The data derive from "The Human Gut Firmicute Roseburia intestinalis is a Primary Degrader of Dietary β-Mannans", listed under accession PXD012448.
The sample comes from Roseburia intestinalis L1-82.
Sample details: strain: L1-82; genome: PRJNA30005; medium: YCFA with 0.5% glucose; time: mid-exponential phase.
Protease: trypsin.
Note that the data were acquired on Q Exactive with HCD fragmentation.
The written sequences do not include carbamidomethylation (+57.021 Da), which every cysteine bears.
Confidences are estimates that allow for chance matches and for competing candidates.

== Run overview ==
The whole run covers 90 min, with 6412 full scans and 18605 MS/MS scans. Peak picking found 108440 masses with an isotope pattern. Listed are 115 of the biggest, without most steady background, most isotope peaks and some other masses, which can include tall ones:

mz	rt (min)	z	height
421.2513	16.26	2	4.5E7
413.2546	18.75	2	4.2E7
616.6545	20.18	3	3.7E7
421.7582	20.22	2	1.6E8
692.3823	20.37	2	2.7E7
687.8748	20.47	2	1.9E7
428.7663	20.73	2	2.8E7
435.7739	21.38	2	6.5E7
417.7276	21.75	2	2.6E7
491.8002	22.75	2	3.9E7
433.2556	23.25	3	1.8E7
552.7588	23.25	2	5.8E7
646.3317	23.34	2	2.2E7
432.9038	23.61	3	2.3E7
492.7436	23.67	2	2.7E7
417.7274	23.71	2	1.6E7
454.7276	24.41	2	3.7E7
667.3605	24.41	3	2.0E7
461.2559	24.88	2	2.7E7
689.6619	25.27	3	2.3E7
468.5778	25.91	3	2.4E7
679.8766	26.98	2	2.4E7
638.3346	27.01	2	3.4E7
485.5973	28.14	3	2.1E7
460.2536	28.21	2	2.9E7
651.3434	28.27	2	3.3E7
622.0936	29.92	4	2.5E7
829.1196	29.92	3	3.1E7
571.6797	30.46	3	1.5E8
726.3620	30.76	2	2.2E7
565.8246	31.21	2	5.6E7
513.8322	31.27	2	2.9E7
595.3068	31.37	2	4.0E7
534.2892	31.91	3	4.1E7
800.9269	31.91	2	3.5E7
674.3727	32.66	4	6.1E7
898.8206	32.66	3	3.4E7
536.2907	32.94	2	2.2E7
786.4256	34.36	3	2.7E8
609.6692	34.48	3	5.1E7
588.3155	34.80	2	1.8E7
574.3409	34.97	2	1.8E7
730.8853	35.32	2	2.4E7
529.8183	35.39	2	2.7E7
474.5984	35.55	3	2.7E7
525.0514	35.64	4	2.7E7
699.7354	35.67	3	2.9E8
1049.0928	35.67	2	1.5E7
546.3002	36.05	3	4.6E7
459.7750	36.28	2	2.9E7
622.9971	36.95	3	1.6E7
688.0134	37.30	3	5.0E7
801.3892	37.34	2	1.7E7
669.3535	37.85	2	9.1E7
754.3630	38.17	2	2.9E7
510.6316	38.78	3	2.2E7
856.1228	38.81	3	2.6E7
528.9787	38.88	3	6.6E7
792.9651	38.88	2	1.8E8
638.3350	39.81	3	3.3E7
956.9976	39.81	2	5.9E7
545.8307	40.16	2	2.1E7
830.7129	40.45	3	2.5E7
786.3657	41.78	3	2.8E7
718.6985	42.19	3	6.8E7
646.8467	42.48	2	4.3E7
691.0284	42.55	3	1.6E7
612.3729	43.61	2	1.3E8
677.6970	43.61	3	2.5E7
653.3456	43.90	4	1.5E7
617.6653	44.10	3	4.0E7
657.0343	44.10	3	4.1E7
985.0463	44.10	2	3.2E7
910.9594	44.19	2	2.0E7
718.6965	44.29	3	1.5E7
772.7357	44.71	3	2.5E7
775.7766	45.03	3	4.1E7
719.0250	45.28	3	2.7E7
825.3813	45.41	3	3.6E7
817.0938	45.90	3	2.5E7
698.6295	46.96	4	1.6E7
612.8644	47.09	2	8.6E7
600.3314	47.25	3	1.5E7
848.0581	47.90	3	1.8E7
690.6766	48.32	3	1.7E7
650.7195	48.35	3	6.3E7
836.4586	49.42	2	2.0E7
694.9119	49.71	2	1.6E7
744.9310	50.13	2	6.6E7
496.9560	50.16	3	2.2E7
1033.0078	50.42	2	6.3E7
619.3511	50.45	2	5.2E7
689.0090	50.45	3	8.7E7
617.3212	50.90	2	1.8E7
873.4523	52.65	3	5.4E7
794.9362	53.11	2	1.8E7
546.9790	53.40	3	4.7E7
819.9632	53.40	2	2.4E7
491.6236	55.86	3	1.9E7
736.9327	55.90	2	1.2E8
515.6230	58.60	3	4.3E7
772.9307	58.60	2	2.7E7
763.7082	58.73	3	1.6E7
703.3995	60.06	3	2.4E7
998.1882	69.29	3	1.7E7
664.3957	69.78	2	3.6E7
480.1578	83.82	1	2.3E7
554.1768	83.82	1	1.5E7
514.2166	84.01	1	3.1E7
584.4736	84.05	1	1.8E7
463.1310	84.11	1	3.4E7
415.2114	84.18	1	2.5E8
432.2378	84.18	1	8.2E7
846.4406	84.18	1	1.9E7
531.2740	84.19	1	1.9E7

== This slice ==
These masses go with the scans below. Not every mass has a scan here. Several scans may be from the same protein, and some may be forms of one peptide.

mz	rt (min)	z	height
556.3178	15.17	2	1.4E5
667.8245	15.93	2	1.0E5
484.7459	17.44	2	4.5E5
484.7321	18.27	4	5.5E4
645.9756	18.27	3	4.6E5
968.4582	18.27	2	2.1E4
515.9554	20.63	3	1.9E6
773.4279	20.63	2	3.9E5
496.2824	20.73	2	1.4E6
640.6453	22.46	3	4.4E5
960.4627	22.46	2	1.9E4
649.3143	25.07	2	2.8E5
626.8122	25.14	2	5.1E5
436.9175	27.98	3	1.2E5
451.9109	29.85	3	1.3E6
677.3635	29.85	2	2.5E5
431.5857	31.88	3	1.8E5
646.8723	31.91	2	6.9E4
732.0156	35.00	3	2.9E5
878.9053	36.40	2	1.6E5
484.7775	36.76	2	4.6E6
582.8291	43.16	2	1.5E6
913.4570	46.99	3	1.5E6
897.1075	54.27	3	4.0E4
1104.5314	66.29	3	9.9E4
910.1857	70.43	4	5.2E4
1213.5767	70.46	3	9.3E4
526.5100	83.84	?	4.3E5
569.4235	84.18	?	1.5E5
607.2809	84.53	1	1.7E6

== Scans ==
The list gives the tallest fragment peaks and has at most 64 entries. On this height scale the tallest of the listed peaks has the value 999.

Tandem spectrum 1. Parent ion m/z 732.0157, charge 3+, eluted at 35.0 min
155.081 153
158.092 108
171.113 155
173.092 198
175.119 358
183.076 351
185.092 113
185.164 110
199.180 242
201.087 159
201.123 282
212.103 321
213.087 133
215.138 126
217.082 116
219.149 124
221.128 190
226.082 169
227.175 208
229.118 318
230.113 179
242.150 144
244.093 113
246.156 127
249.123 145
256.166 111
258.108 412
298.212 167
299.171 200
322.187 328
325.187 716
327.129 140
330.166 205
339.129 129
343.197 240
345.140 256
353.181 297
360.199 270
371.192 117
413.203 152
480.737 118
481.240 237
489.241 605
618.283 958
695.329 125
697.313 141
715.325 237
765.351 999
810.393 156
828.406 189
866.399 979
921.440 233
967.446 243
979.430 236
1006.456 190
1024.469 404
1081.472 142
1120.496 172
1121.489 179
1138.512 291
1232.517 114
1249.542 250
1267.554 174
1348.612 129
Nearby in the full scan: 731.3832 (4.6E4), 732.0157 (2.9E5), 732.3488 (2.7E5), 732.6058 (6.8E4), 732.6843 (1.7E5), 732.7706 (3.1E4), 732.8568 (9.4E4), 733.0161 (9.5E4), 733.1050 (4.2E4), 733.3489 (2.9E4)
Labelled peaks: 175.12: y1; 246.16: y2; 360.20: y3; 489.24: y4; 618.28: y5; 765.35: y6; 866.40: y7; 967.45: y8; 1024.47: y9; 1138.51: y10; 1267.55: y11; 201.09: b2; 258.11: b3; 371.19: b4; 715.33: b7; 828.41: b8; 158.09: y1-NH3; 1006.46: y9-H2O; 1120.50: y10-H2O; 1121.49: y10-NH3; 1249.54: y11-H2O; 1348.61: y12-H2O; 183.08: b2-H2O; 353.18: b4-H2O; 481.24: b5-H2O; 697.31: b7-H2O; 810.39: b8-H2O; 173.09: a2; 230.11: a3; 343.20: a4; 171.11: int(GI); 201.12: int(DI-CO); 217.08: int(TD); 221.13: int(TF-CO); 226.08: int(EN-H2O); 229.12: int(DI); 242.15: int(IQ); 244.09: int(EN); 249.12: int(TF); 299.17: int(GIQ); 327.13: int(QTD-H2O); 330.17: int(TDI); 345.14: int(QTD)
Candidate sequences:
  EAGIQTDIVENGTTFEENAR (secure)

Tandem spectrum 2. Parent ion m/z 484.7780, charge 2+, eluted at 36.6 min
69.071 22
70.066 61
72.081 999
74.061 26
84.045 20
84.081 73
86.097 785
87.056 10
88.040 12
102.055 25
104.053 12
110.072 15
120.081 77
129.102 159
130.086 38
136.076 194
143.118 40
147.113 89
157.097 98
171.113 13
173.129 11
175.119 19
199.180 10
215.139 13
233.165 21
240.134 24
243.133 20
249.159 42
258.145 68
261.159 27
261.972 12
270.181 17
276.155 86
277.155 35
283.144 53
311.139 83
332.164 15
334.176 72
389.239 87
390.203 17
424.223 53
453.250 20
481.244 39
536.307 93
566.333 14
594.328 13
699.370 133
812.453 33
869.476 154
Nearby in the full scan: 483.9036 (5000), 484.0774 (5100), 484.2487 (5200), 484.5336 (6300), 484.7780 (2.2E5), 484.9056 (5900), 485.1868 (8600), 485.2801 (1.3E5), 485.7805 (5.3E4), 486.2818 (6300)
Labelled peaks: 147.11: y1; 276.16: y2; 389.24: y3; 536.31: y4; 699.37: y5; 812.45: y6; 869.48: y7; 157.10: b2; 270.18: b3; 130.09: y1-NH3; 258.15: y2-H2O; 129.10: a2; 143.12: int(GI-CO); 171.11: int(GI); 215.14: int(LE-CO); 233.17: int(FL-CO); 243.13: int(LE); 249.16: int(IY-CO); 261.16: int(FL); 277.16: int(IY); 283.14: int(YF-CO); 311.14: int(YF); 334.18: int(GIY); 390.20: int(FLE); 424.22: int(IYF); 481.24: int(GIYF); 72.08: immonium V; 84.05: immonium E-H2O; 84.08: immonium K-NH3; 86.10: immonium L/I; 102.06: immonium E; 120.08: immonium F; 136.08: immonium Y
Candidate sequences:
  VGIYFLEK (secure)

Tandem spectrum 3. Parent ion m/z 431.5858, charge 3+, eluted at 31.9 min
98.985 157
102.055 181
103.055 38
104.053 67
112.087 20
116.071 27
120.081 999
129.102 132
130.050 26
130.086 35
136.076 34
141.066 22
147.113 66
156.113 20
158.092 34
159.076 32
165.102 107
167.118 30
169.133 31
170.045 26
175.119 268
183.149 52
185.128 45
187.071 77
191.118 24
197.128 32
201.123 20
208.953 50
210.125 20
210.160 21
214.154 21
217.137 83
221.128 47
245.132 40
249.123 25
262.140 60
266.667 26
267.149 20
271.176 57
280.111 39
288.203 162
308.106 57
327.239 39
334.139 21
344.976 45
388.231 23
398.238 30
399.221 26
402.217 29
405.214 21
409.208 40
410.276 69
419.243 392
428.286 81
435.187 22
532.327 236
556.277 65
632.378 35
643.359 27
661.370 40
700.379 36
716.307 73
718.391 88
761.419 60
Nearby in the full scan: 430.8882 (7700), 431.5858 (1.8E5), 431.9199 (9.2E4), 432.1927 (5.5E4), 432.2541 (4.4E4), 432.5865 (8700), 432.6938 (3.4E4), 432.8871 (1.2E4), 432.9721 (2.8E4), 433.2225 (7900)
Labelled peaks: 175.12: y1; 288.20: y2; 419.24: y3; 210.13: y3²⁺; 532.33: y4; 266.67: y4²⁺; 661.37: y5; 718.39: y6; 327.24: b3; 428.29: b4; 632.38: b6; 761.42: b7; 158.09: y1-NH3; 271.18: y2-NH3; 402.22: y3-NH3; 643.36: y5-H2O; 700.38: y6-H2O; 210.16: b2-H2O; 410.28: b4-H2O; 159.08: int(GE-CO); 187.07: int(GE); 201.12: int(VT); 217.14: int(IM-CO); 221.13: int(TF-CO); 245.13: int(IM); 249.12: int(TF); 334.14: int(FGE); 405.21: int(VTFG); 435.19: int(TFGE); 102.06: immonium E; 104.05: immonium M; 112.09: immonium R-NH3; 120.08: immonium F
Candidate sequences:
  KVVTFGEIMLR (secure)

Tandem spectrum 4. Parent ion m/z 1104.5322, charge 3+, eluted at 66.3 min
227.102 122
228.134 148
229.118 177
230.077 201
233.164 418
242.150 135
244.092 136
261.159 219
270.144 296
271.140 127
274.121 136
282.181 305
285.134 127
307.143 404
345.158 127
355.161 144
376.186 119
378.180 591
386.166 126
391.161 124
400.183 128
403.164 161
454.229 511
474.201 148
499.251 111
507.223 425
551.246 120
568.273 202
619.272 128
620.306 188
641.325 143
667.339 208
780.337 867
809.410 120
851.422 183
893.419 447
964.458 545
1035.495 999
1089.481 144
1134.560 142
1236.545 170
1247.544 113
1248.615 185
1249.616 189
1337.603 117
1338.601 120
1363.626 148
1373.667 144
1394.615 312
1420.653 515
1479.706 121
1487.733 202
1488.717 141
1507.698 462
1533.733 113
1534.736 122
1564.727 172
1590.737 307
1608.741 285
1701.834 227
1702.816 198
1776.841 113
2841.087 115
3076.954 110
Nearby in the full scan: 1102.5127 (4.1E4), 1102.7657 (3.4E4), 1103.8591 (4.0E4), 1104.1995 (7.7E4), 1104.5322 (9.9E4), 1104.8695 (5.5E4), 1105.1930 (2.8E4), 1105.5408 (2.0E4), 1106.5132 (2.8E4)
Labelled peaks: 307.14: y2; 378.18: y3; 507.22: y4; 620.31: y5; 780.34: y6; 893.42: y7; 964.46: y8; 1035.50: y9; 1134.56: y10; 1248.62: y11; 1363.63: y12; 1420.65: y13; 1533.73: y14; 1701.83: y16; 851.42: y16²⁺; 261.16: b2; 376.19: b3; 619.27: b6; 1089.48: b9; 1236.55: b10; 1337.60: b11; 1394.62: b12; 1507.70: b13; 1608.74: b14; 1776.84: b16; 1590.74: b14-H2O; 233.16: a2; 1479.71: a13; 230.08: int(DN); 242.15: int(ALG); 244.09: int(DGA); 270.14: int(TPA); 274.12: int(IC); 282.18: int(PAL); 285.13: int(FH); 345.16: int(AIC); 386.17: int(GDNV); 391.16: int(FDGA); 400.18: int(LGDN); 403.16: int(CLE); 454.23: int(PALGD); 474.20: int(CLEA); 568.27: int(PALGDN); 1249.62: y11+i; 1338.60: b11+i; 1534.74: y14+i
Candidate sequences:
  IFDGADWFHFTGITPALGDNVAAICLEACK as its M+2 isotope (secure)

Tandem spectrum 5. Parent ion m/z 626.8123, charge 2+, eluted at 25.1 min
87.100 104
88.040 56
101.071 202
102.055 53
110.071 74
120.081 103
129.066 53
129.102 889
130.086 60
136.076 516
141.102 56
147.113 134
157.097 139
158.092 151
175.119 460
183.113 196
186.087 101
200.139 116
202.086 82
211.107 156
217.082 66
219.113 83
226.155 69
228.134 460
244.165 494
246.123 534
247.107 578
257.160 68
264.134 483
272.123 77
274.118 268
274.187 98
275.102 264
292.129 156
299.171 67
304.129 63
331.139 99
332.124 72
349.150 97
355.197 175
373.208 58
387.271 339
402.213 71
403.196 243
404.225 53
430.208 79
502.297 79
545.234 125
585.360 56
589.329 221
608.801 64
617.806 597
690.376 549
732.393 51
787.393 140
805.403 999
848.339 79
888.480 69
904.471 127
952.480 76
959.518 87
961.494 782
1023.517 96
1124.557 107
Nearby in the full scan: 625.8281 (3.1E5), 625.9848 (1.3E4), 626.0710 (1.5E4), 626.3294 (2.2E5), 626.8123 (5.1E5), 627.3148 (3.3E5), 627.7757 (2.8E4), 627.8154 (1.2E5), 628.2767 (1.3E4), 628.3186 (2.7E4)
Labelled peaks: 175.12: y1; 274.19: y2; 387.27: y3; 502.30: y4; 589.33: y5; 690.38: y6; 805.40: y7; 904.47: y8; 961.49: y9; 1124.56: y10; 292.13: b2; 349.15: b3; 158.09: y1-NH3; 257.16: y2-NH3; 787.39: y7-H2O; 274.12: b2-H2O; 275.10: b2-NH3; 331.14: b3-H2O; 332.12: b3-NH3; 430.21: b4-H2O; 545.23: b5-H2O; 848.34: b8-H2O; 101.07: a1; 264.13: a2; 617.81: precursor-H2O²⁺; 129.10: int(GV-CO); 157.10: int(GV); 217.08: int(DT); 272.12: int(GVD); 88.04: immonium D; 136.08: immonium Y
Candidate sequences:
  QYGVDTSDIVR (secure)
Another precursor seems to contribute: INAGYM(ox)VLEPK (2+), giving 147.11: y1; 228.13: b2; 244.17: y2; 299.17: b3; 373.21: y3; 585.36: y5; 732.39: y6; 952.48: y8; 1023.52: y9

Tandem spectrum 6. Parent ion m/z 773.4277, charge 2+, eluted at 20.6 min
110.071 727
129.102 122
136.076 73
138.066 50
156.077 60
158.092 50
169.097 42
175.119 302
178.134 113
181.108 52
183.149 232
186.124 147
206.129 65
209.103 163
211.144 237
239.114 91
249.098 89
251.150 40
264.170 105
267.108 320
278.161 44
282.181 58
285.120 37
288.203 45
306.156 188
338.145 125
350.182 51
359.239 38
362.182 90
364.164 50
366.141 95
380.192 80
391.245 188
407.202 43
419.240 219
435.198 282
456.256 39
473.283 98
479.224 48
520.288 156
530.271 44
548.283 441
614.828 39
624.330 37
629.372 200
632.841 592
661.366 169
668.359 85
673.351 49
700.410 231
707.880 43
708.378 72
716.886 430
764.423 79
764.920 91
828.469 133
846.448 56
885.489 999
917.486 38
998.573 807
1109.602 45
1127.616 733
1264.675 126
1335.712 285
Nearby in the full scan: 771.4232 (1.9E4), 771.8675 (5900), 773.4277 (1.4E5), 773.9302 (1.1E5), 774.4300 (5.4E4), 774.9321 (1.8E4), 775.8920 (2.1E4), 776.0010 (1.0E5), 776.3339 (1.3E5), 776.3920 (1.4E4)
Labelled peaks: 175.12: y1; 288.20: y2; 359.24: y3; 473.28: y4; 629.37: y6; 700.41: y7; 828.47: y8; 885.49: y9; 998.57: y10; 1127.62: y11; 1264.68: y12; 632.84: y12²⁺; 1335.71: y13; 668.36: y13²⁺; 716.89: y14²⁺; 211.14: b2; 282.18: b3; 419.24: b4; 548.28: b5; 661.37: b6; 846.45: b8; 917.49: b9; 158.09: y1-NH3; 456.26: y4-NH3; 1109.60: y11-H2O; 624.33: y12-NH3²⁺; 707.88: y14-H2O²⁺; 708.38: y14-NH3²⁺; 264.17: b3-H2O; 530.27: b5-H2O; 183.15: a2; 391.25: a4; 520.29: a5; 764.42: precursor-H2O²⁺; 764.92: precursor-NH3²⁺; 169.10: int(PA); 181.11: int(AH-CO); 209.10: int(AH); 239.11: int(HE-CO); 249.10: int(HE-H2O); 267.11: int(HE); 306.16: int(PAH); 338.15: int(AHE); 362.18: int(HEI-H2O); 380.19: int(HEI); 435.20: int(PAHE); 110.07: immonium H
Candidate sequences:
  LPAHEIGQAGVNALR (secure)

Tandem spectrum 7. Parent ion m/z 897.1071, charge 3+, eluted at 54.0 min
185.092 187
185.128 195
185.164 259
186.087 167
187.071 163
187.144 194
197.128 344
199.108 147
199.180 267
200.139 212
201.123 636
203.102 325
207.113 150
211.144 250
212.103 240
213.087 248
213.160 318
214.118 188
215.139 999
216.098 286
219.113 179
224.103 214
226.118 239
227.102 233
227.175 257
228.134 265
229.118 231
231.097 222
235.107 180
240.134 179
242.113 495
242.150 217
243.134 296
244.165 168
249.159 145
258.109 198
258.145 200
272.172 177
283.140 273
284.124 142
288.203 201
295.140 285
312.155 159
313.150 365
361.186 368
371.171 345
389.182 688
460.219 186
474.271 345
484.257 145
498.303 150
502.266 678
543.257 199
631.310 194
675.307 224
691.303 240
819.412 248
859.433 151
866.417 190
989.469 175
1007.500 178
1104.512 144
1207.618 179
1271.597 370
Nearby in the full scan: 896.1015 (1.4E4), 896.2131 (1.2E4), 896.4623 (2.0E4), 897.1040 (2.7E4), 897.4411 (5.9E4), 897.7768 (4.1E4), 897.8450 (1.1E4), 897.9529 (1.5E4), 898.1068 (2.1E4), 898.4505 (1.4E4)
Labelled peaks: none
Candidate sequences: unassigned

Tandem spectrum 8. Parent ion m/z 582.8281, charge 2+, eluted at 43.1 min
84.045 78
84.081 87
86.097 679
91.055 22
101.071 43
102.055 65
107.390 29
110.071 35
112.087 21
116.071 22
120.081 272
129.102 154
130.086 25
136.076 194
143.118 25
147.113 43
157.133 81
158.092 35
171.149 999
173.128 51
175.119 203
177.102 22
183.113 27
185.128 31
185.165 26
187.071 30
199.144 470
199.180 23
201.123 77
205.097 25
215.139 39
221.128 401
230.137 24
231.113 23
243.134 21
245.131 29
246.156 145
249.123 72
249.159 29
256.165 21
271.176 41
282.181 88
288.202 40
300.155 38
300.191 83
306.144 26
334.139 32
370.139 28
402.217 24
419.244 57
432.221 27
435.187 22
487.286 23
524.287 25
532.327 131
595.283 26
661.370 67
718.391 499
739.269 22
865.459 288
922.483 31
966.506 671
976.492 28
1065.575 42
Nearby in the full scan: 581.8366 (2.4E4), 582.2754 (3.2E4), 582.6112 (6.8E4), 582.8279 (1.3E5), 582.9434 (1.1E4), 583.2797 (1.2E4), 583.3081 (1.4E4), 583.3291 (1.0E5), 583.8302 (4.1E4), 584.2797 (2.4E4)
Compared with scan 3, this peptide measures about 128.09 Da lighter. The peaks in common include that scan's y1, y2, y3, y4, y5 and y6. Moved by the same mass: that scan's b3 to 199.14 (b2 here), b4 to 300.19 (b3 here).
Labelled peaks: 175.12: y1; 288.20: y2; 419.24: y3; 532.33: y4; 661.37: y5; 718.39: y6; 865.46: y7; 966.51: y8; 1065.58: y9; 199.14: b2; 300.19: b3; 158.09: y1-NH3; 271.18: y2-NH3; 402.22: y3-NH3; 524.29: y9-H2O²⁺; 282.18: b3-H2O; 171.15: a2; 173.13: int(VT-CO); 177.10: int(FG-CO); 183.11: int(VT-H2O); 187.07: int(GE); 201.12: int(VT); 205.10: int(FG); 215.14: int(EI-CO); 221.13: int(TF-CO); 231.11: int(TF-H2O); 243.13: int(EI); 245.13: int(IM); 249.12: int(TF); 300.16: int(GEI); 306.14: int(TFG); 334.14: int(FGE); 435.19: int(TFGE); 84.05: immonium E-H2O; 86.10: immonium L/I; 102.06: immonium E; 112.09: immonium R-NH3; 120.08: immonium F
Candidate sequences:
  VVTFGEIMLR (secure)

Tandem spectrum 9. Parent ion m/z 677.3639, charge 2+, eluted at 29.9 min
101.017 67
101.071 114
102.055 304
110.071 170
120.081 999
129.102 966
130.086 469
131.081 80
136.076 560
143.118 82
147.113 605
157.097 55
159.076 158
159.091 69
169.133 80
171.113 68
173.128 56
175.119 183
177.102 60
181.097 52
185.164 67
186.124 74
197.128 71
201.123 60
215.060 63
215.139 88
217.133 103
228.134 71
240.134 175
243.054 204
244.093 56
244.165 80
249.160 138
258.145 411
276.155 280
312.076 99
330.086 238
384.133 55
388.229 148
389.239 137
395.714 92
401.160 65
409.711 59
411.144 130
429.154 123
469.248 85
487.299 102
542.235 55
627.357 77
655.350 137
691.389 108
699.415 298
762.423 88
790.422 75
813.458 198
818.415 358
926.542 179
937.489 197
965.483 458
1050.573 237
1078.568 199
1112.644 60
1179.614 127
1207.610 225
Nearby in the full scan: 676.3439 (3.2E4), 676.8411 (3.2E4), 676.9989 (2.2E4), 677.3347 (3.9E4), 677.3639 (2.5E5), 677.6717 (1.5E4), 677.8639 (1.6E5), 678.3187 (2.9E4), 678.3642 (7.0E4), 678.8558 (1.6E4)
Compared with scan 2, this peptide measures about 385.17 Da heavier. Recurring here: that scan's y1, y2 and y3. Moved by the same mass: that scan's b3 to 655.35 (b7 here).
Labelled peaks: 147.11: y1; 276.16: y2; 389.24: y3; 655.35: b7; 818.42: b8; 409.71: b8²⁺; 965.48: b9; 1078.57: b10; 1207.61: b11; 129.10: y1-H2O; 130.09: y1-NH3; 258.15: y2-H2O; 627.36: a7; 790.42: a8; 937.49: a9; 1050.57: a10; 1179.61: a11; 143.12: int(GI-CO); 157.10: int(VG); 171.11: int(GI); 102.06: immonium E; 120.08: immonium F; 136.08: immonium Y
Candidate sequences:
  GGDRVGIYFLEK (probable)

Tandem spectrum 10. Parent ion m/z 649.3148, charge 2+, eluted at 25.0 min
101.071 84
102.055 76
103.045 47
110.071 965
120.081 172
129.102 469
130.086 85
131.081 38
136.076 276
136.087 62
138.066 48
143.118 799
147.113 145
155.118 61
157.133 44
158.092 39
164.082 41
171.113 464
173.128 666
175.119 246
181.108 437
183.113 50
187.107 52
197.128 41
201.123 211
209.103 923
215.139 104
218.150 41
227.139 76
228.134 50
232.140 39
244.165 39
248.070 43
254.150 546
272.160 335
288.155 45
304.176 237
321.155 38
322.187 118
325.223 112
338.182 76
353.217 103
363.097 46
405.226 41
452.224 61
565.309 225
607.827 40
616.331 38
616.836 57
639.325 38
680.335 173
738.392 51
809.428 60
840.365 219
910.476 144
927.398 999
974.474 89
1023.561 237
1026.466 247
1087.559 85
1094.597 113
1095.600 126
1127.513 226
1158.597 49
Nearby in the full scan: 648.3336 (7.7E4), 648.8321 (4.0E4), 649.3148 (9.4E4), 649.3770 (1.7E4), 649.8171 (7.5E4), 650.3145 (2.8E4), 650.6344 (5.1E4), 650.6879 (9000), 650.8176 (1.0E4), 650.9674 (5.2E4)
Labelled peaks: 175.12: y1; 338.18: y2; 452.22: y3; 565.31: y4; 680.34: y5; 840.37: y6; 927.40: y7; 1026.47: y8; 1127.51: y9; 171.11: b2; 272.16: b3; 158.09: y1-NH3; 321.16: y2-NH3; 254.15: b3-H2O; 353.22: b4-H2O; 143.12: a2; 244.17: a3; 173.13: int(TV-CO); 183.11: int(TV-H2O); 187.11: int(VS); 197.13: int(IT-H2O); 201.12: int(TV); 215.14: int(IT); 228.13: int(LN); 248.07: int(SC); 288.16: int(TVS); 363.10: int(SCD); 136.08: immonium Y
Candidate sequences:
  GITVSCDLNYR (secure)

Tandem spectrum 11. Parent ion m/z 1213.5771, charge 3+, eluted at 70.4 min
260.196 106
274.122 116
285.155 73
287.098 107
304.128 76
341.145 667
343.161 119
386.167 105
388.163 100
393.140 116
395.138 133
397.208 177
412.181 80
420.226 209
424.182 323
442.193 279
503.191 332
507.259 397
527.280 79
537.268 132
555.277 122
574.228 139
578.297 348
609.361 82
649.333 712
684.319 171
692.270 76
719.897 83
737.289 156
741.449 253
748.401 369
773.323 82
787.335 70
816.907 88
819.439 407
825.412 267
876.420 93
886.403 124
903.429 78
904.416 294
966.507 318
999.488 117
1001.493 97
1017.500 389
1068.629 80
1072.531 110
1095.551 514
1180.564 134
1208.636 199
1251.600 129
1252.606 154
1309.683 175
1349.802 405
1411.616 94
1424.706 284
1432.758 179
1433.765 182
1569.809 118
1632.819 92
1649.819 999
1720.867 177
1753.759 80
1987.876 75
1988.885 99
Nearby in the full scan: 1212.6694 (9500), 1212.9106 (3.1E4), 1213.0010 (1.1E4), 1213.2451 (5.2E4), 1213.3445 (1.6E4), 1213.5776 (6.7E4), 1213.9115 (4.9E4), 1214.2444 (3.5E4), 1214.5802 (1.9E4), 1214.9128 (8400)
Labelled peaks: 260.20: y2; 420.23: y3; 507.26: y4; 578.30: y5; 649.33: y6; 748.40: y7; 819.44: y8; 966.51: y9; 1095.55: y10; 1208.64: y11; 1309.68: y12; 1424.71: y13; 1649.82: y15; 825.41: y15²⁺; 1720.87: y16; 386.17: b5; 904.42: b11; 1017.50: b12; 1180.56: b13; 1251.60: b14; 1987.88: b20; 816.91: y15-NH3²⁺; 773.32: b10-H2O; 886.40: b11-H2O; 999.49: b12-H2O; 876.42: a11; 274.12: int(CL); 285.16: int(GGGL); 287.10: int(GGGD); 341.15: int(PQD); 343.16: int(LND); 388.16: int(CLN); 393.14: int(NDY); 395.14: int(YAC); 412.18: int(APQD); 442.19: int(PQDT); 503.19: int(CLND); 555.28: int(PQDTI); 684.32: int(PQDTIE); 1252.61: b14+i; 1988.89: b20+i
Candidate sequences:
  VGGGDSFGGGLIYACLNDYAPQDTIEFAVAASCLK as its M+2 isotope (probable)

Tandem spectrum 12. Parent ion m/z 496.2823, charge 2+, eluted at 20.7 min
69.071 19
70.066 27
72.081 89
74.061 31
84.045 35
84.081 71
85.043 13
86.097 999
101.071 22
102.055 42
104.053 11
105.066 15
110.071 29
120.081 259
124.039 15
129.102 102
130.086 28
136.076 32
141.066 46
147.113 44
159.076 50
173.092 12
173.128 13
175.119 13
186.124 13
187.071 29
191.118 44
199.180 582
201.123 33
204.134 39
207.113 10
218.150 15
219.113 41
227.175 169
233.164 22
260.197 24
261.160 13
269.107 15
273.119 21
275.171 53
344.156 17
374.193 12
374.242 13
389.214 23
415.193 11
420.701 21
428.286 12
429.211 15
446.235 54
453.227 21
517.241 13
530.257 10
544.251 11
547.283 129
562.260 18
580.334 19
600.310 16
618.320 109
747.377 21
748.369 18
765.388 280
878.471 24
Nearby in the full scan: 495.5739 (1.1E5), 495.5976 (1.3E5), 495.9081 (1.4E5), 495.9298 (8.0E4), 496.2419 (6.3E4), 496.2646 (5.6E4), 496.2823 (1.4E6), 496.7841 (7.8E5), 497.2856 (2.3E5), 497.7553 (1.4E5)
Labelled peaks: 147.11: y1; 204.13: y2; 275.17: y3; 389.21: y4; 446.24: y5; 547.28: y6; 618.32: y7; 765.39: y8; 878.47: y9; 227.18: b2; 374.24: b3; 129.10: y1-H2O; 130.09: y1-NH3; 186.12: y2-H2O; 429.21: y5-NH3; 530.26: y6-NH3; 600.31: y7-H2O; 747.38: y8-H2O; 374.19: y8-H2O²⁺; 199.18: a2; 141.07: int(TG-H2O); 159.08: int(TG); 173.09: int(AT); 191.12: int(FA-CO); 219.11: int(FA); 233.16: int(IF-CO); 261.16: int(IF); 273.12: int(TGN); 344.16: int(ATGN); 74.06: immonium T; 84.08: immonium K-NH3; 86.10: immonium L/I; 120.08: immonium F
Candidate sequences:
  IIFATGNAGK (secure)

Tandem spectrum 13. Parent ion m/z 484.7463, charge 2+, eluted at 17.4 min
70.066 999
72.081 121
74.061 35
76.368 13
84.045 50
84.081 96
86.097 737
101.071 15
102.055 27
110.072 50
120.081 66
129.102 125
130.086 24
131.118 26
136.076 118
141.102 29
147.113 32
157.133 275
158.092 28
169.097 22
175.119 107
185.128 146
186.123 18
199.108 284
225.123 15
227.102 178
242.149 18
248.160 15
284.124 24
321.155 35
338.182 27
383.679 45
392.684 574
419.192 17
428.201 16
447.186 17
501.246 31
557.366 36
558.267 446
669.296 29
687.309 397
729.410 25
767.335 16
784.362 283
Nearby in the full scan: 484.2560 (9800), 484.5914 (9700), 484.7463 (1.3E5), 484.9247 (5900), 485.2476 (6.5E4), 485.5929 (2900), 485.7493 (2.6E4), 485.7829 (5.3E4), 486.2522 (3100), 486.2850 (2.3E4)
Labelled peaks: 175.12: y1; 338.18: y2; 501.25: y3; 558.27: y4; 687.31: y5; 784.36: y6; 392.68: y6²⁺; 428.20: y7²⁺; 185.13: b2; 158.09: y1-NH3; 321.16: y2-NH3; 669.30: y5-H2O; 767.34: y6-NH3; 383.68: y6-H2O²⁺; 157.13: a2; 141.10: int(AP-CO); 169.10: int(AP); 199.11: int(PE-CO); 227.10: int(PE); 284.12: int(PEG); 447.19: int(PEGY); 70.07: immonium P; 84.05: immonium E-H2O; 86.10: immonium L/I; 102.06: immonium E; 136.08: immonium Y
Candidate sequences:
  LAPEGYYR (secure)

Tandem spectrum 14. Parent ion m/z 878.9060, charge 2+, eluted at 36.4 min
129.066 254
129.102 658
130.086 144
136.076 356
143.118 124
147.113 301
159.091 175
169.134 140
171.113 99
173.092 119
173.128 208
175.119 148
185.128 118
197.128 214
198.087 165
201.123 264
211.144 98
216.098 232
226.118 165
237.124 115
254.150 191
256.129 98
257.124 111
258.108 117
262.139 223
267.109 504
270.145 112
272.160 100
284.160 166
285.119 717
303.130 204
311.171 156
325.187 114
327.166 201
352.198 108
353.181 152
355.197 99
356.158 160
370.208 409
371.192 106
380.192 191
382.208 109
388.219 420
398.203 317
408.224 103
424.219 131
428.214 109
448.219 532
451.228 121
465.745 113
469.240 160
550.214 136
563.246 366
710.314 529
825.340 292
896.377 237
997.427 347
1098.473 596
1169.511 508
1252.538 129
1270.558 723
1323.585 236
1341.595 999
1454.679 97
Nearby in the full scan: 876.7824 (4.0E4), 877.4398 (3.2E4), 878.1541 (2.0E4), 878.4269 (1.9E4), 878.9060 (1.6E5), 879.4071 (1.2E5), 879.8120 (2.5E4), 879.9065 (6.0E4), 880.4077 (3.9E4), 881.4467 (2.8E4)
Labelled peaks: 147.11: y1; 262.14: y2; 448.22: y3; 563.25: y4; 710.31: y5; 825.34: y6; 896.38: y7; 997.43: y8; 1098.47: y9; 1169.51: y10; 1270.56: y11; 1341.60: y12; 1454.68: y13; 129.07: b2; 216.10: b3; 303.13: b4; 129.10: y1-H2O; 130.09: y1-NH3; 1252.54: y11-H2O; 1323.59: y12-H2O; 198.09: b3-H2O; 285.12: b4-H2O; 398.20: b5-H2O; 469.24: b6-H2O; 173.09: int(AT); 173.13: int(SI-CO); 185.13: int(IA); 201.12: int(SI); 254.15: int(SIA-H2O); 272.16: int(SIA); 159.09: immonium W
Candidate sequences:
  AGSSIATATTADFDWDK (secure)

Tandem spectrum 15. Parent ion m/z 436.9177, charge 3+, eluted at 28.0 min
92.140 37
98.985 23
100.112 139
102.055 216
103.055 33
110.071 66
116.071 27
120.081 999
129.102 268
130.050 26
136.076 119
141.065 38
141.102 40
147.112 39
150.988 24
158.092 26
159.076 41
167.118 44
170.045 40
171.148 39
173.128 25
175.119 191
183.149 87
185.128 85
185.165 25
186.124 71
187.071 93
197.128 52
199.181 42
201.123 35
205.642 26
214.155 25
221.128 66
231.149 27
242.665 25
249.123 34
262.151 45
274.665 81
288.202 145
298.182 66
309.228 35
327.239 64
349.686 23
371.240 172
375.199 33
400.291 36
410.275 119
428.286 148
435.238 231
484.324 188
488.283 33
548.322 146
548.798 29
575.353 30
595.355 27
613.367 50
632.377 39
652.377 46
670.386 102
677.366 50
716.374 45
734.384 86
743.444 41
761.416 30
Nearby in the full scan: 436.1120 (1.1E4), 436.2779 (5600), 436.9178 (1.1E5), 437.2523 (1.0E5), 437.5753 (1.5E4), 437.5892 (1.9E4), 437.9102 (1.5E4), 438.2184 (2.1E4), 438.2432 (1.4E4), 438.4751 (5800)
Compared with scan 3, the neutral mass is about 16.00 Da heavier. The peaks in common include that scan's b3, b4, b6, b7, y1 and y2. Moved by the same mass, divided by the ion's charge: that scan's y3 to 435.24, y4 to 548.32, y4²⁺ to 274.67, y5 to 677.37, y6 to 734.38.
Labelled peaks: 175.12: y1; 288.20: y2; 435.24: y3; 548.32: y4; 274.67: y4²⁺; 677.37: y5; 734.38: y6; 327.24: b3; 428.29: b4; 575.35: b5; 632.38: b6; 761.42: b7; 158.09: y1-NH3; 371.24: y3-CH4SO; 484.32: y4-CH4SO; 242.67: y4-CH4SO²⁺; 613.37: y5-CH4SO; 670.39: y6-CH4SO; 716.37: y6-H2O; 309.23: b3-H2O; 410.28: b4-H2O; 205.64: b4-H2O²⁺; 400.29: a4; 159.08: int(GE-CO); 173.13: int(VT-CO); 187.07: int(GE); 201.12: int(VT); 221.13: int(TF-CO); 249.12: int(TF); 102.06: immonium E; 120.08: immonium F
Candidate sequences:
  KVVTFGEIM(ox)LR (secure)

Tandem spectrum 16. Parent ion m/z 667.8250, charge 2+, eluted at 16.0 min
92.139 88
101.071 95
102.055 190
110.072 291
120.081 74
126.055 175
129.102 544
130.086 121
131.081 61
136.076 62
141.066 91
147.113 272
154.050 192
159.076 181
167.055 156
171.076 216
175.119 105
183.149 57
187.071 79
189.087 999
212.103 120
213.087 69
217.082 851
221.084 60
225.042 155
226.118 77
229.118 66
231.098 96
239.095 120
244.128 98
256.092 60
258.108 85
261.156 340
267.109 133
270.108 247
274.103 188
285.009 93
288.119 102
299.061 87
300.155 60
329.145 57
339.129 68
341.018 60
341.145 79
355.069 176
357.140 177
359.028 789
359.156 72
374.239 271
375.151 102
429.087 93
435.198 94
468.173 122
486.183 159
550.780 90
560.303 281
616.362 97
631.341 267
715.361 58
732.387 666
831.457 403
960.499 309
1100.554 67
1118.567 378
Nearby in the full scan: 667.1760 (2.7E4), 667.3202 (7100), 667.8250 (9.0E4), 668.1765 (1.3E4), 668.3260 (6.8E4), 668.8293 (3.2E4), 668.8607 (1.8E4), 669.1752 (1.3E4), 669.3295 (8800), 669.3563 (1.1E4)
Labelled peaks: 147.11: y1; 261.16: y2; 374.24: y3; 560.30: y5; 631.34: y6; 732.39: y7; 831.46: y8; 960.50: y9; 1118.57: y11; 217.08: b2; 274.10: b3; 375.15: b4; 129.10: y1-H2O; 130.09: y1-NH3; 244.13: y2-NH3; 715.36: y7-NH3; 1100.55: y11-H2O; 550.78: y11-H2O²⁺; 256.09: b3-H2O; 357.14: b4-H2O; 486.18: b5-H2O; 189.09: a2; 131.08: int(GT-CO); 141.07: int(GT-H2O); 159.08: int(GT); 187.07: int(EG); 213.09: int(TE-H2O); 229.12: int(EV); 231.10: int(TE); 258.11: int(AGE); 270.11: int(EGT-H2O); 288.12: int(EGT); 300.16: int(GEL); 359.16: int(TAGE); 102.06: immonium E
Candidate sequences:
  SEGTEVTAGELNK (secure)

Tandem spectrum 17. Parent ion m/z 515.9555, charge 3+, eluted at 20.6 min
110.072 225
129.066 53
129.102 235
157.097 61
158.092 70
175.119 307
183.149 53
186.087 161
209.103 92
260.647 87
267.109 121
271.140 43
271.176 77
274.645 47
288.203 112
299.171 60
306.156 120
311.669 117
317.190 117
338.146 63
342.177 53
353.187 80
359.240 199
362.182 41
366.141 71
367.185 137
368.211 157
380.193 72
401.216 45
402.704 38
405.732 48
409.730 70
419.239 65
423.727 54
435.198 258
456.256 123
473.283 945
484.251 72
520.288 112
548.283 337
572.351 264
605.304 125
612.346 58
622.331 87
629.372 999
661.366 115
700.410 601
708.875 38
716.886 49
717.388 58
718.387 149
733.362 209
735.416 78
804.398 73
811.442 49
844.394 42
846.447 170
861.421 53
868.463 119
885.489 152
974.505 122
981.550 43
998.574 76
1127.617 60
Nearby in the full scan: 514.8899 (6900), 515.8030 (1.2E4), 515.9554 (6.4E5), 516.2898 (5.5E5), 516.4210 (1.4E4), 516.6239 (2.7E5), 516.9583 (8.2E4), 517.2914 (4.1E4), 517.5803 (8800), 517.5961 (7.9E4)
The same neutral mass as scan 6, in a different charge state and at about the same time. Recurring here: scan 6's y3, y4, y6, y7, y9, y10, y11 and y14²⁺.
Labelled peaks: 175.12: y1; 288.20: y2; 359.24: y3; 473.28: y4; 572.35: y5; 629.37: y6; 700.41: y7; 885.49: y9; 998.57: y10; 1127.62: y11; 716.89: y14²⁺; 419.24: b4; 548.28: b5; 274.65: b5²⁺; 661.37: b6; 718.39: b7; 846.45: b8; 423.73: b8²⁺; 974.51: b10; 158.09: y1-NH3; 271.18: y2-NH3; 456.26: y4-NH3; 612.35: y6-NH3; 811.44: y8-NH3; 868.46: y9-NH3; 981.55: y10-NH3; 183.15: a2; 520.29: a5; 129.07: int(AG); 129.10: int(GV-CO); 157.10: int(GV); 186.09: int(GQ); 209.10: int(AH); 267.11: int(HE); 271.14: int(GVN); 299.17: int(IGQ); 306.16: int(PAH); 338.15: int(AHE); 342.18: int(AGVN); 362.18: int(HEI-H2O); 380.19: int(HEI); 435.20: int(PAHE); 605.30: int(PAHEIG); 110.07: immonium H; 717.39: y14²⁺+i
Candidate sequences:
  LPAHEIGQAGVNALR (secure)

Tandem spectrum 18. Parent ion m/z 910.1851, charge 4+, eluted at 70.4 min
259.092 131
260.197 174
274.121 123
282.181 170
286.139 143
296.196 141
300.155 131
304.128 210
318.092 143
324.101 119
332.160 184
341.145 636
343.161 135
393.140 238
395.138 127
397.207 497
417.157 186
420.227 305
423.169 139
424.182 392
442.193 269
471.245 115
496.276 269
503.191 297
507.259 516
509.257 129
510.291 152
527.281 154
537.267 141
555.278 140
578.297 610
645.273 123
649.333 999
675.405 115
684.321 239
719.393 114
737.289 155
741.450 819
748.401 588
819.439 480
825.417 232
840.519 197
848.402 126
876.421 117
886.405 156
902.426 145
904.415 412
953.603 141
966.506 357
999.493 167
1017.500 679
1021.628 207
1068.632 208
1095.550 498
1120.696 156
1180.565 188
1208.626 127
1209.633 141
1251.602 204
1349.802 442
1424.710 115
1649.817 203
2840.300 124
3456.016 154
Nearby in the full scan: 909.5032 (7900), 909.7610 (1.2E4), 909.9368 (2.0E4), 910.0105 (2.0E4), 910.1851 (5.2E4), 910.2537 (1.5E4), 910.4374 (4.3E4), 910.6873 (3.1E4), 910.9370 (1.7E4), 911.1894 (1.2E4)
Labelled peaks: 260.20: y2; 420.23: y3; 507.26: y4; 578.30: y5; 649.33: y6; 748.40: y7; 819.44: y8; 966.51: y9; 1095.55: y10; 1208.63: y11; 1424.71: y13; 1649.82: y15; 825.42: y15²⁺; 904.42: b11; 1017.50: b12; 1180.57: b13; 1251.60: b14; 886.41: b11-H2O; 999.49: b12-H2O; 876.42: a11; 274.12: int(CL); 332.16: int(YAP); 341.15: int(PQD); 343.16: int(LND); 393.14: int(NDY); 395.14: int(YAC); 442.19: int(PQDT); 503.19: int(CLND); 555.28: int(PQDTI); 684.32: int(PQDTIE); 1209.63: y11+i
Candidate sequences:
  VGGGDSFGGGLIYACLNDYAPQDTIEFAVAASCLK as its M+1 isotope (probable)

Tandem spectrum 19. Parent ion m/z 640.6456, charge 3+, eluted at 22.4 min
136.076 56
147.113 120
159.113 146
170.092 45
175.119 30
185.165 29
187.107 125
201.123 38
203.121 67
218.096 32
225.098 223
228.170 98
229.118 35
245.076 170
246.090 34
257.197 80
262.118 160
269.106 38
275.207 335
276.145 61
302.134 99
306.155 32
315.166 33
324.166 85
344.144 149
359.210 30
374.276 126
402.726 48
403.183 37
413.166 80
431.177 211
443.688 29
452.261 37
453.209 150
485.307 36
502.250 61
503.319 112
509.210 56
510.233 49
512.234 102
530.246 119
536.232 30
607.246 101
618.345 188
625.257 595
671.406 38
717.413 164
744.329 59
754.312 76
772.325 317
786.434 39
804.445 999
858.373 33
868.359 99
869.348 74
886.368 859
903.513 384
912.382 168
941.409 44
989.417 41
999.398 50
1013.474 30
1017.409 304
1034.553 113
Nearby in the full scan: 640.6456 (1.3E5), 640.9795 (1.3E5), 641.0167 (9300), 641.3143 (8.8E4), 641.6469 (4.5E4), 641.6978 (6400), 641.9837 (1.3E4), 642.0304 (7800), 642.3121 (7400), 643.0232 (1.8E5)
Labelled peaks: 147.11: y1; 275.21: y2; 374.28: y3; 503.32: y4; 618.35: y5; 717.41: y6; 359.21: y6²⁺; 804.45: y7; 402.73: y7²⁺; 903.51: y8; 452.26: y8²⁺; 1034.55: y9; 225.10: b2; 324.17: b3; 453.21: b4; 510.23: b5; 625.26: b6; 772.33: b7; 886.37: b8; 443.69: b8²⁺; 1017.41: b9; 509.21: b9²⁺; 257.20: y2-H2O; 485.31: y4-H2O; 786.43: y7-H2O; 306.16: b3-H2O; 607.25: b6-H2O; 754.31: b7-H2O; 868.36: b8-H2O; 869.35: b8-NH3; 999.40: b9-H2O; 744.33: a7; 858.37: a8; 989.42: a9; 159.11: int(SV-CO); 187.11: int(SV); 201.12: int(VE-CO); 218.10: int(NM-CO); 228.17: int(VK); 229.12: int(VE); 245.08: int(DE); 246.09: int(NM); 262.12: int(FN); 302.13: int(SVD); 344.14: int(VDE); 431.18: int(SVDE)
Candidate sequences:
  HSVEGDFNMVSVDEVKK (secure)

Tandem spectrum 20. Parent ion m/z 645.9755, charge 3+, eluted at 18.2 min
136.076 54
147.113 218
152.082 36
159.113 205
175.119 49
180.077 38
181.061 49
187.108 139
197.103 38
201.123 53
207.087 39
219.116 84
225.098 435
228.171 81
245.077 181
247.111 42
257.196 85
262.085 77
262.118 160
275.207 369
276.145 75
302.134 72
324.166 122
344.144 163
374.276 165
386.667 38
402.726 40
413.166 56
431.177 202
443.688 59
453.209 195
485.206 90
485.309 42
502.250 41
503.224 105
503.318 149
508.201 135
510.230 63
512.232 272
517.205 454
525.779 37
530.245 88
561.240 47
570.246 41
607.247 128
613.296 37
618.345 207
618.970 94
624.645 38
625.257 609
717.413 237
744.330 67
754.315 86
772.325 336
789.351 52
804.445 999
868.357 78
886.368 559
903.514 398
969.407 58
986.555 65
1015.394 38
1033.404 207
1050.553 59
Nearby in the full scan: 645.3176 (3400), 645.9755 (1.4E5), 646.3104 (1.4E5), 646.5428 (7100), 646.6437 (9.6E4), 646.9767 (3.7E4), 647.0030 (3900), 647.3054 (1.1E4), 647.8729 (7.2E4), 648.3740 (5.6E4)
Compared with scan 19, this peptide measures about 15.99 Da heavier. Recurring here: scan 19's y2, y3, y4, y5, y6, y7, y7²⁺ and y8. Shifted by that mass, divided by the ion's charge: scan 19's b9 to 1033.40, b9²⁺ to 517.21, y9 to 1050.55.
Labelled peaks: 147.11: y1; 275.21: y2; 374.28: y3; 503.32: y4; 618.35: y5; 717.41: y6; 804.45: y7; 402.73: y7²⁺; 903.51: y8; 1050.55: y9; 525.78: y9²⁺; 225.10: b2; 324.17: b3; 453.21: b4; 510.23: b5; 625.26: b6; 772.33: b7; 386.67: b7²⁺; 886.37: b8; 443.69: b8²⁺; 1033.40: b9; 517.21: b9²⁺; 257.20: y2-H2O; 485.31: y4-H2O; 986.56: y9-CH4SO; 207.09: b2-H2O; 607.25: b6-H2O; 754.32: b7-H2O; 868.36: b8-H2O; 969.41: b9-CH4SO; 1015.39: b9-H2O; 508.20: b9-H2O²⁺; 197.10: a2; 744.33: a7; 624.65: precursor-CH4SO³⁺; 159.11: int(SV-CO); 187.11: int(SV); 219.12: int(M(ox)V-CO); 228.17: int(VK); 245.08: int(DE); 247.11: int(M(ox)V); 262.09: int(NM(ox)); 262.12: int(FN); 302.13: int(SVD); 344.14: int(VDE); 431.18: int(SVDE)
Candidate sequences:
  HSVEGDFNM(ox)VSVDEVKK (secure)

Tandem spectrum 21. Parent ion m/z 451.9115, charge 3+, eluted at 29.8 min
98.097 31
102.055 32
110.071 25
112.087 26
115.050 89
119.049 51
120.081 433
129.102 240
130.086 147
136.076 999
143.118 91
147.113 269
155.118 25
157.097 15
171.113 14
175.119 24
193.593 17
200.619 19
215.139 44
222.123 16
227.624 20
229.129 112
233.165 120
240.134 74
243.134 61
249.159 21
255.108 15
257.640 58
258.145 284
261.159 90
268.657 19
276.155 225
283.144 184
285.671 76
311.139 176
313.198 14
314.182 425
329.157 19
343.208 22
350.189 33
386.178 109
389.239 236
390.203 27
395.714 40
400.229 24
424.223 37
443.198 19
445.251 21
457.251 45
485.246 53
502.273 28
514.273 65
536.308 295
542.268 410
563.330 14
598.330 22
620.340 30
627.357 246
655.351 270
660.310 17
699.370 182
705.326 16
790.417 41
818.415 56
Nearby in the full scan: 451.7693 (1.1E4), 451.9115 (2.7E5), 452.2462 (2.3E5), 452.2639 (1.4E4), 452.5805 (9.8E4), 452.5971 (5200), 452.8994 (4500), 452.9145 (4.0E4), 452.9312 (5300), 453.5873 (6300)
Same neutral mass as scan 9, at another charge and at about the same time. Recurring here: that scan's b7, b8, y1, y2 and y3.
Labelled peaks: 147.11: y1; 276.16: y2; 389.24: y3; 536.31: y4; 268.66: y4²⁺; 699.37: y5; 350.19: y5²⁺; 620.34: y10²⁺; 115.05: b2; 386.18: b4; 193.59: b4²⁺; 485.25: b5; 542.27: b6; 655.35: b7; 818.42: b8; 129.10: y1-H2O; 130.09: y1-NH3; 258.15: y2-H2O; 457.25: a5; 514.27: a6; 627.36: a7; 790.42: a8; 143.12: int(GI-CO); 157.10: int(VG); 171.11: int(GI); 215.14: int(LE-CO); 233.17: int(FL-CO); 243.13: int(LE); 261.16: int(FL); 283.14: int(YF-CO); 311.14: int(YF); 313.20: int(RVG); 329.16: int(GDR); 390.20: int(FLE); 424.22: int(IYF); 102.06: immonium E; 112.09: immonium R-NH3; 120.08: immonium F; 136.08: immonium Y
Candidate sequences:
  GGDRVGIYFLEK (secure)

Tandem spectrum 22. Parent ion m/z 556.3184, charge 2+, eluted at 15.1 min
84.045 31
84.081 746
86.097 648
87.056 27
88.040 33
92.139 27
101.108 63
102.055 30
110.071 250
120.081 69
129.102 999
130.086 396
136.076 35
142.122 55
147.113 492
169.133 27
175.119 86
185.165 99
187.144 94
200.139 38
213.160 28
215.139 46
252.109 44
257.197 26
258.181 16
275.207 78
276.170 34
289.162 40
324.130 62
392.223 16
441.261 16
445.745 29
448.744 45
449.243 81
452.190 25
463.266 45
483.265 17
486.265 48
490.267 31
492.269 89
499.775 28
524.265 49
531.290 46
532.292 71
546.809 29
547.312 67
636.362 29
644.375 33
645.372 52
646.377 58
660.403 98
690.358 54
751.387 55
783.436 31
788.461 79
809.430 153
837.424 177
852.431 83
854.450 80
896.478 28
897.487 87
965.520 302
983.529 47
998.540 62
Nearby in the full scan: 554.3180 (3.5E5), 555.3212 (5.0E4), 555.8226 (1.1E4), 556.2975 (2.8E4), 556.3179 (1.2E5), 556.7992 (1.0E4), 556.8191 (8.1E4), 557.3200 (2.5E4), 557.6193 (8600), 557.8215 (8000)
Labelled peaks: 147.11: y1; 275.21: y2; 897.49: y7; 449.24: y7²⁺; 998.54: y8; 499.78: y8²⁺; 215.14: b2; 486.27: b4; 690.36: b6; 837.42: b7; 965.52: b8; 483.27: b8²⁺; 129.10: y1-H2O; 130.09: y1-NH3; 257.20: y2-H2O; 258.18: y2-NH3; 187.14: a2; 809.43: a7; 547.31: precursor-H2O²⁺; 276.17: int(FK); 84.08: immonium K-NH3; 86.10: immonium L/I; 88.04: immonium D; 101.11: immonium K; 120.08: immonium F
Candidate sequences:
  LTDRFGFKK (secure)

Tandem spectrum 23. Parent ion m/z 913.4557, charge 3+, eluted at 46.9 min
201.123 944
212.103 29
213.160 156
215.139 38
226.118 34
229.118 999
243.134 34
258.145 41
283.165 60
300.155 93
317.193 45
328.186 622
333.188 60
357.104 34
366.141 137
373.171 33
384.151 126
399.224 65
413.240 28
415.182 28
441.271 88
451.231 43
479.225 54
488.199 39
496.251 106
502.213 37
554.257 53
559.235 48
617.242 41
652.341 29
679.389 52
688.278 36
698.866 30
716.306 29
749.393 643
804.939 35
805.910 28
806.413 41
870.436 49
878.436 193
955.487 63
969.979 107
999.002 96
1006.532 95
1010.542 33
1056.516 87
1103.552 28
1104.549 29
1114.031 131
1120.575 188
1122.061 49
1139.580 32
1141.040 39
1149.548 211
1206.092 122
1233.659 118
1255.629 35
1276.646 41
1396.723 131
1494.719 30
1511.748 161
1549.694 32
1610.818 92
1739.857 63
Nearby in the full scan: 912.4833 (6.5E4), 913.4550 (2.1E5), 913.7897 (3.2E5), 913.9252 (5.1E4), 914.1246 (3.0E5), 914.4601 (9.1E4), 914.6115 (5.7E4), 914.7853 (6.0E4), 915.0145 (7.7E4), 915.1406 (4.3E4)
Labelled peaks: 333.19: y3; 496.25: y4; 652.34: y6; 749.39: y7; 878.44: y8; 1006.53: y9; 1120.58: y10; 1233.66: y11; 1396.72: y12; 698.87: y12²⁺; 1511.75: y13; 1610.82: y14; 805.91: y14²⁺; 1739.86: y15; 870.44: y15²⁺; 955.49: y17²⁺; 999.00: y18²⁺; 1056.52: y19²⁺; 1114.03: y20²⁺; 1149.55: y21²⁺; 1206.09: y22²⁺; 1255.63: y23²⁺; 229.12: b2; 328.19: b3; 441.27: b4; 1122.06: b21²⁺; 479.23: y4-NH3; 1103.55: y10-NH3; 1494.72: y13-NH3; 1141.04: y21-NH3²⁺; 201.12: a2; 213.16: int(IV); 215.14: int(LE-CO); 243.13: int(LE); 258.15: int(KE); 300.16: int(LAD); 373.17: int(DSGL); 399.22: int(VLAD); 415.18: int(LADD); 806.41: y14²⁺+i; 1104.55: y10-NH3+i
Candidate sequences:
  DIVLADDSGLEVDYLNKEPGVYSAR (secure)

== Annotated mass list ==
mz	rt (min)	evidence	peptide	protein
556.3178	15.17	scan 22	LTDRFGFKK	2-dehydro-3-deoxygluconokinase (C7G721)
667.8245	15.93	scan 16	SEGTEVTAGELNK	2-dehydro-3-deoxygluconokinase (C7G721)
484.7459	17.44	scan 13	LAPEGYYR	2-dehydro-3-deoxygluconokinase (C7G721)
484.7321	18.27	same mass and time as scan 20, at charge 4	HSVEGDFNM(ox)VSVDEVKK	2-dehydro-3-deoxygluconokinase (C7G721)
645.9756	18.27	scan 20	HSVEGDFNM(ox)VSVDEVKK	2-dehydro-3-deoxygluconokinase (C7G721)
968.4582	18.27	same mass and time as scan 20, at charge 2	HSVEGDFNM(ox)VSVDEVKK	2-dehydro-3-deoxygluconokinase (C7G721)
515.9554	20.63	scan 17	LPAHEIGQAGVNALR	2-dehydro-3-deoxygluconokinase (C7G721)
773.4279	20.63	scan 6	LPAHEIGQAGVNALR	2-dehydro-3-deoxygluconokinase (C7G721)
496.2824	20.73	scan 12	IIFATGNAGK	rdgB
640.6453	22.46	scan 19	HSVEGDFNMVSVDEVKK	2-dehydro-3-deoxygluconokinase (C7G721)
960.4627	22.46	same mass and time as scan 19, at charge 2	HSVEGDFNMVSVDEVKK	2-dehydro-3-deoxygluconokinase (C7G721)
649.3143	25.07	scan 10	GITVSCDLNYR	2-dehydro-3-deoxygluconokinase (C7G721)
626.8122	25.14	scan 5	QYGVDTSDIVR	2-dehydro-3-deoxygluconokinase (C7G721)
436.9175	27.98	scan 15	KVVTFGEIM(ox)LR	2-dehydro-3-deoxygluconokinase (C7G721)
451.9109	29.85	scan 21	GGDRVGIYFLEK	2-dehydro-3-deoxygluconokinase (C7G721)
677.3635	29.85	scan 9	GGDRVGIYFLEK	2-dehydro-3-deoxygluconokinase (C7G721)
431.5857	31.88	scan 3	KVVTFGEIMLR	2-dehydro-3-deoxygluconokinase (C7G721)
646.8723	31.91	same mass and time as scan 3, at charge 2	KVVTFGEIMLR	2-dehydro-3-deoxygluconokinase (C7G721)
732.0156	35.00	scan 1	EAGIQTDIVENGTTFEENAR	rdgB
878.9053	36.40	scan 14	AGSSIATATTADFDWDK	2-dehydro-3-deoxygluconokinase (C7G721)
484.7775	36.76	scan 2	VGIYFLEK	2-dehydro-3-deoxygluconokinase (C7G721)
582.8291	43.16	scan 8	VVTFGEIMLR	2-dehydro-3-deoxygluconokinase (C7G721)
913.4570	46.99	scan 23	DIVLADDSGLEVDYLNKEPGVYSAR	rdgB
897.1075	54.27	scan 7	unknown	-
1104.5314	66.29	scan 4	IFDGADWFHFTGITPALGDNVAAICLEACK as its M+2 isotope	2-dehydro-3-deoxygluconokinase (C7G721)
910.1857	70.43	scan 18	VGGGDSFGGGLIYACLNDYAPQDTIEFAVAASCLK as its M+1 isotope	2-dehydro-3-deoxygluconokinase (C7G721)
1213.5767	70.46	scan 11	VGGGDSFGGGLIYACLNDYAPQDTIEFAVAASCLK as its M+2 isotope	2-dehydro-3-deoxygluconokinase (C7G721)
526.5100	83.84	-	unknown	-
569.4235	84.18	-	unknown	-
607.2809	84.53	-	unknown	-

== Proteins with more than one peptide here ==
- Scans 1, 12 and 23: 3 peptides of dITP/XTP pyrophosphatase (rdgB, C7G7E9). These scans cover residues 4-13, 33-52 and 64-88 of its 198 residues.
- Scans 2, 3, 4, 5, 6, 8, 9, 10, 11, 13, 14, 15, 16, 17, 18, 19, 20, 21 and 22: 14 peptides of 2-dehydro-3-deoxygluconokinase (kdgK_1, C7G721). These scans cover residues 4-22, 57-94, 108-154, 160-170, 208-220, 230-238 and 278-329 of its 341 residues.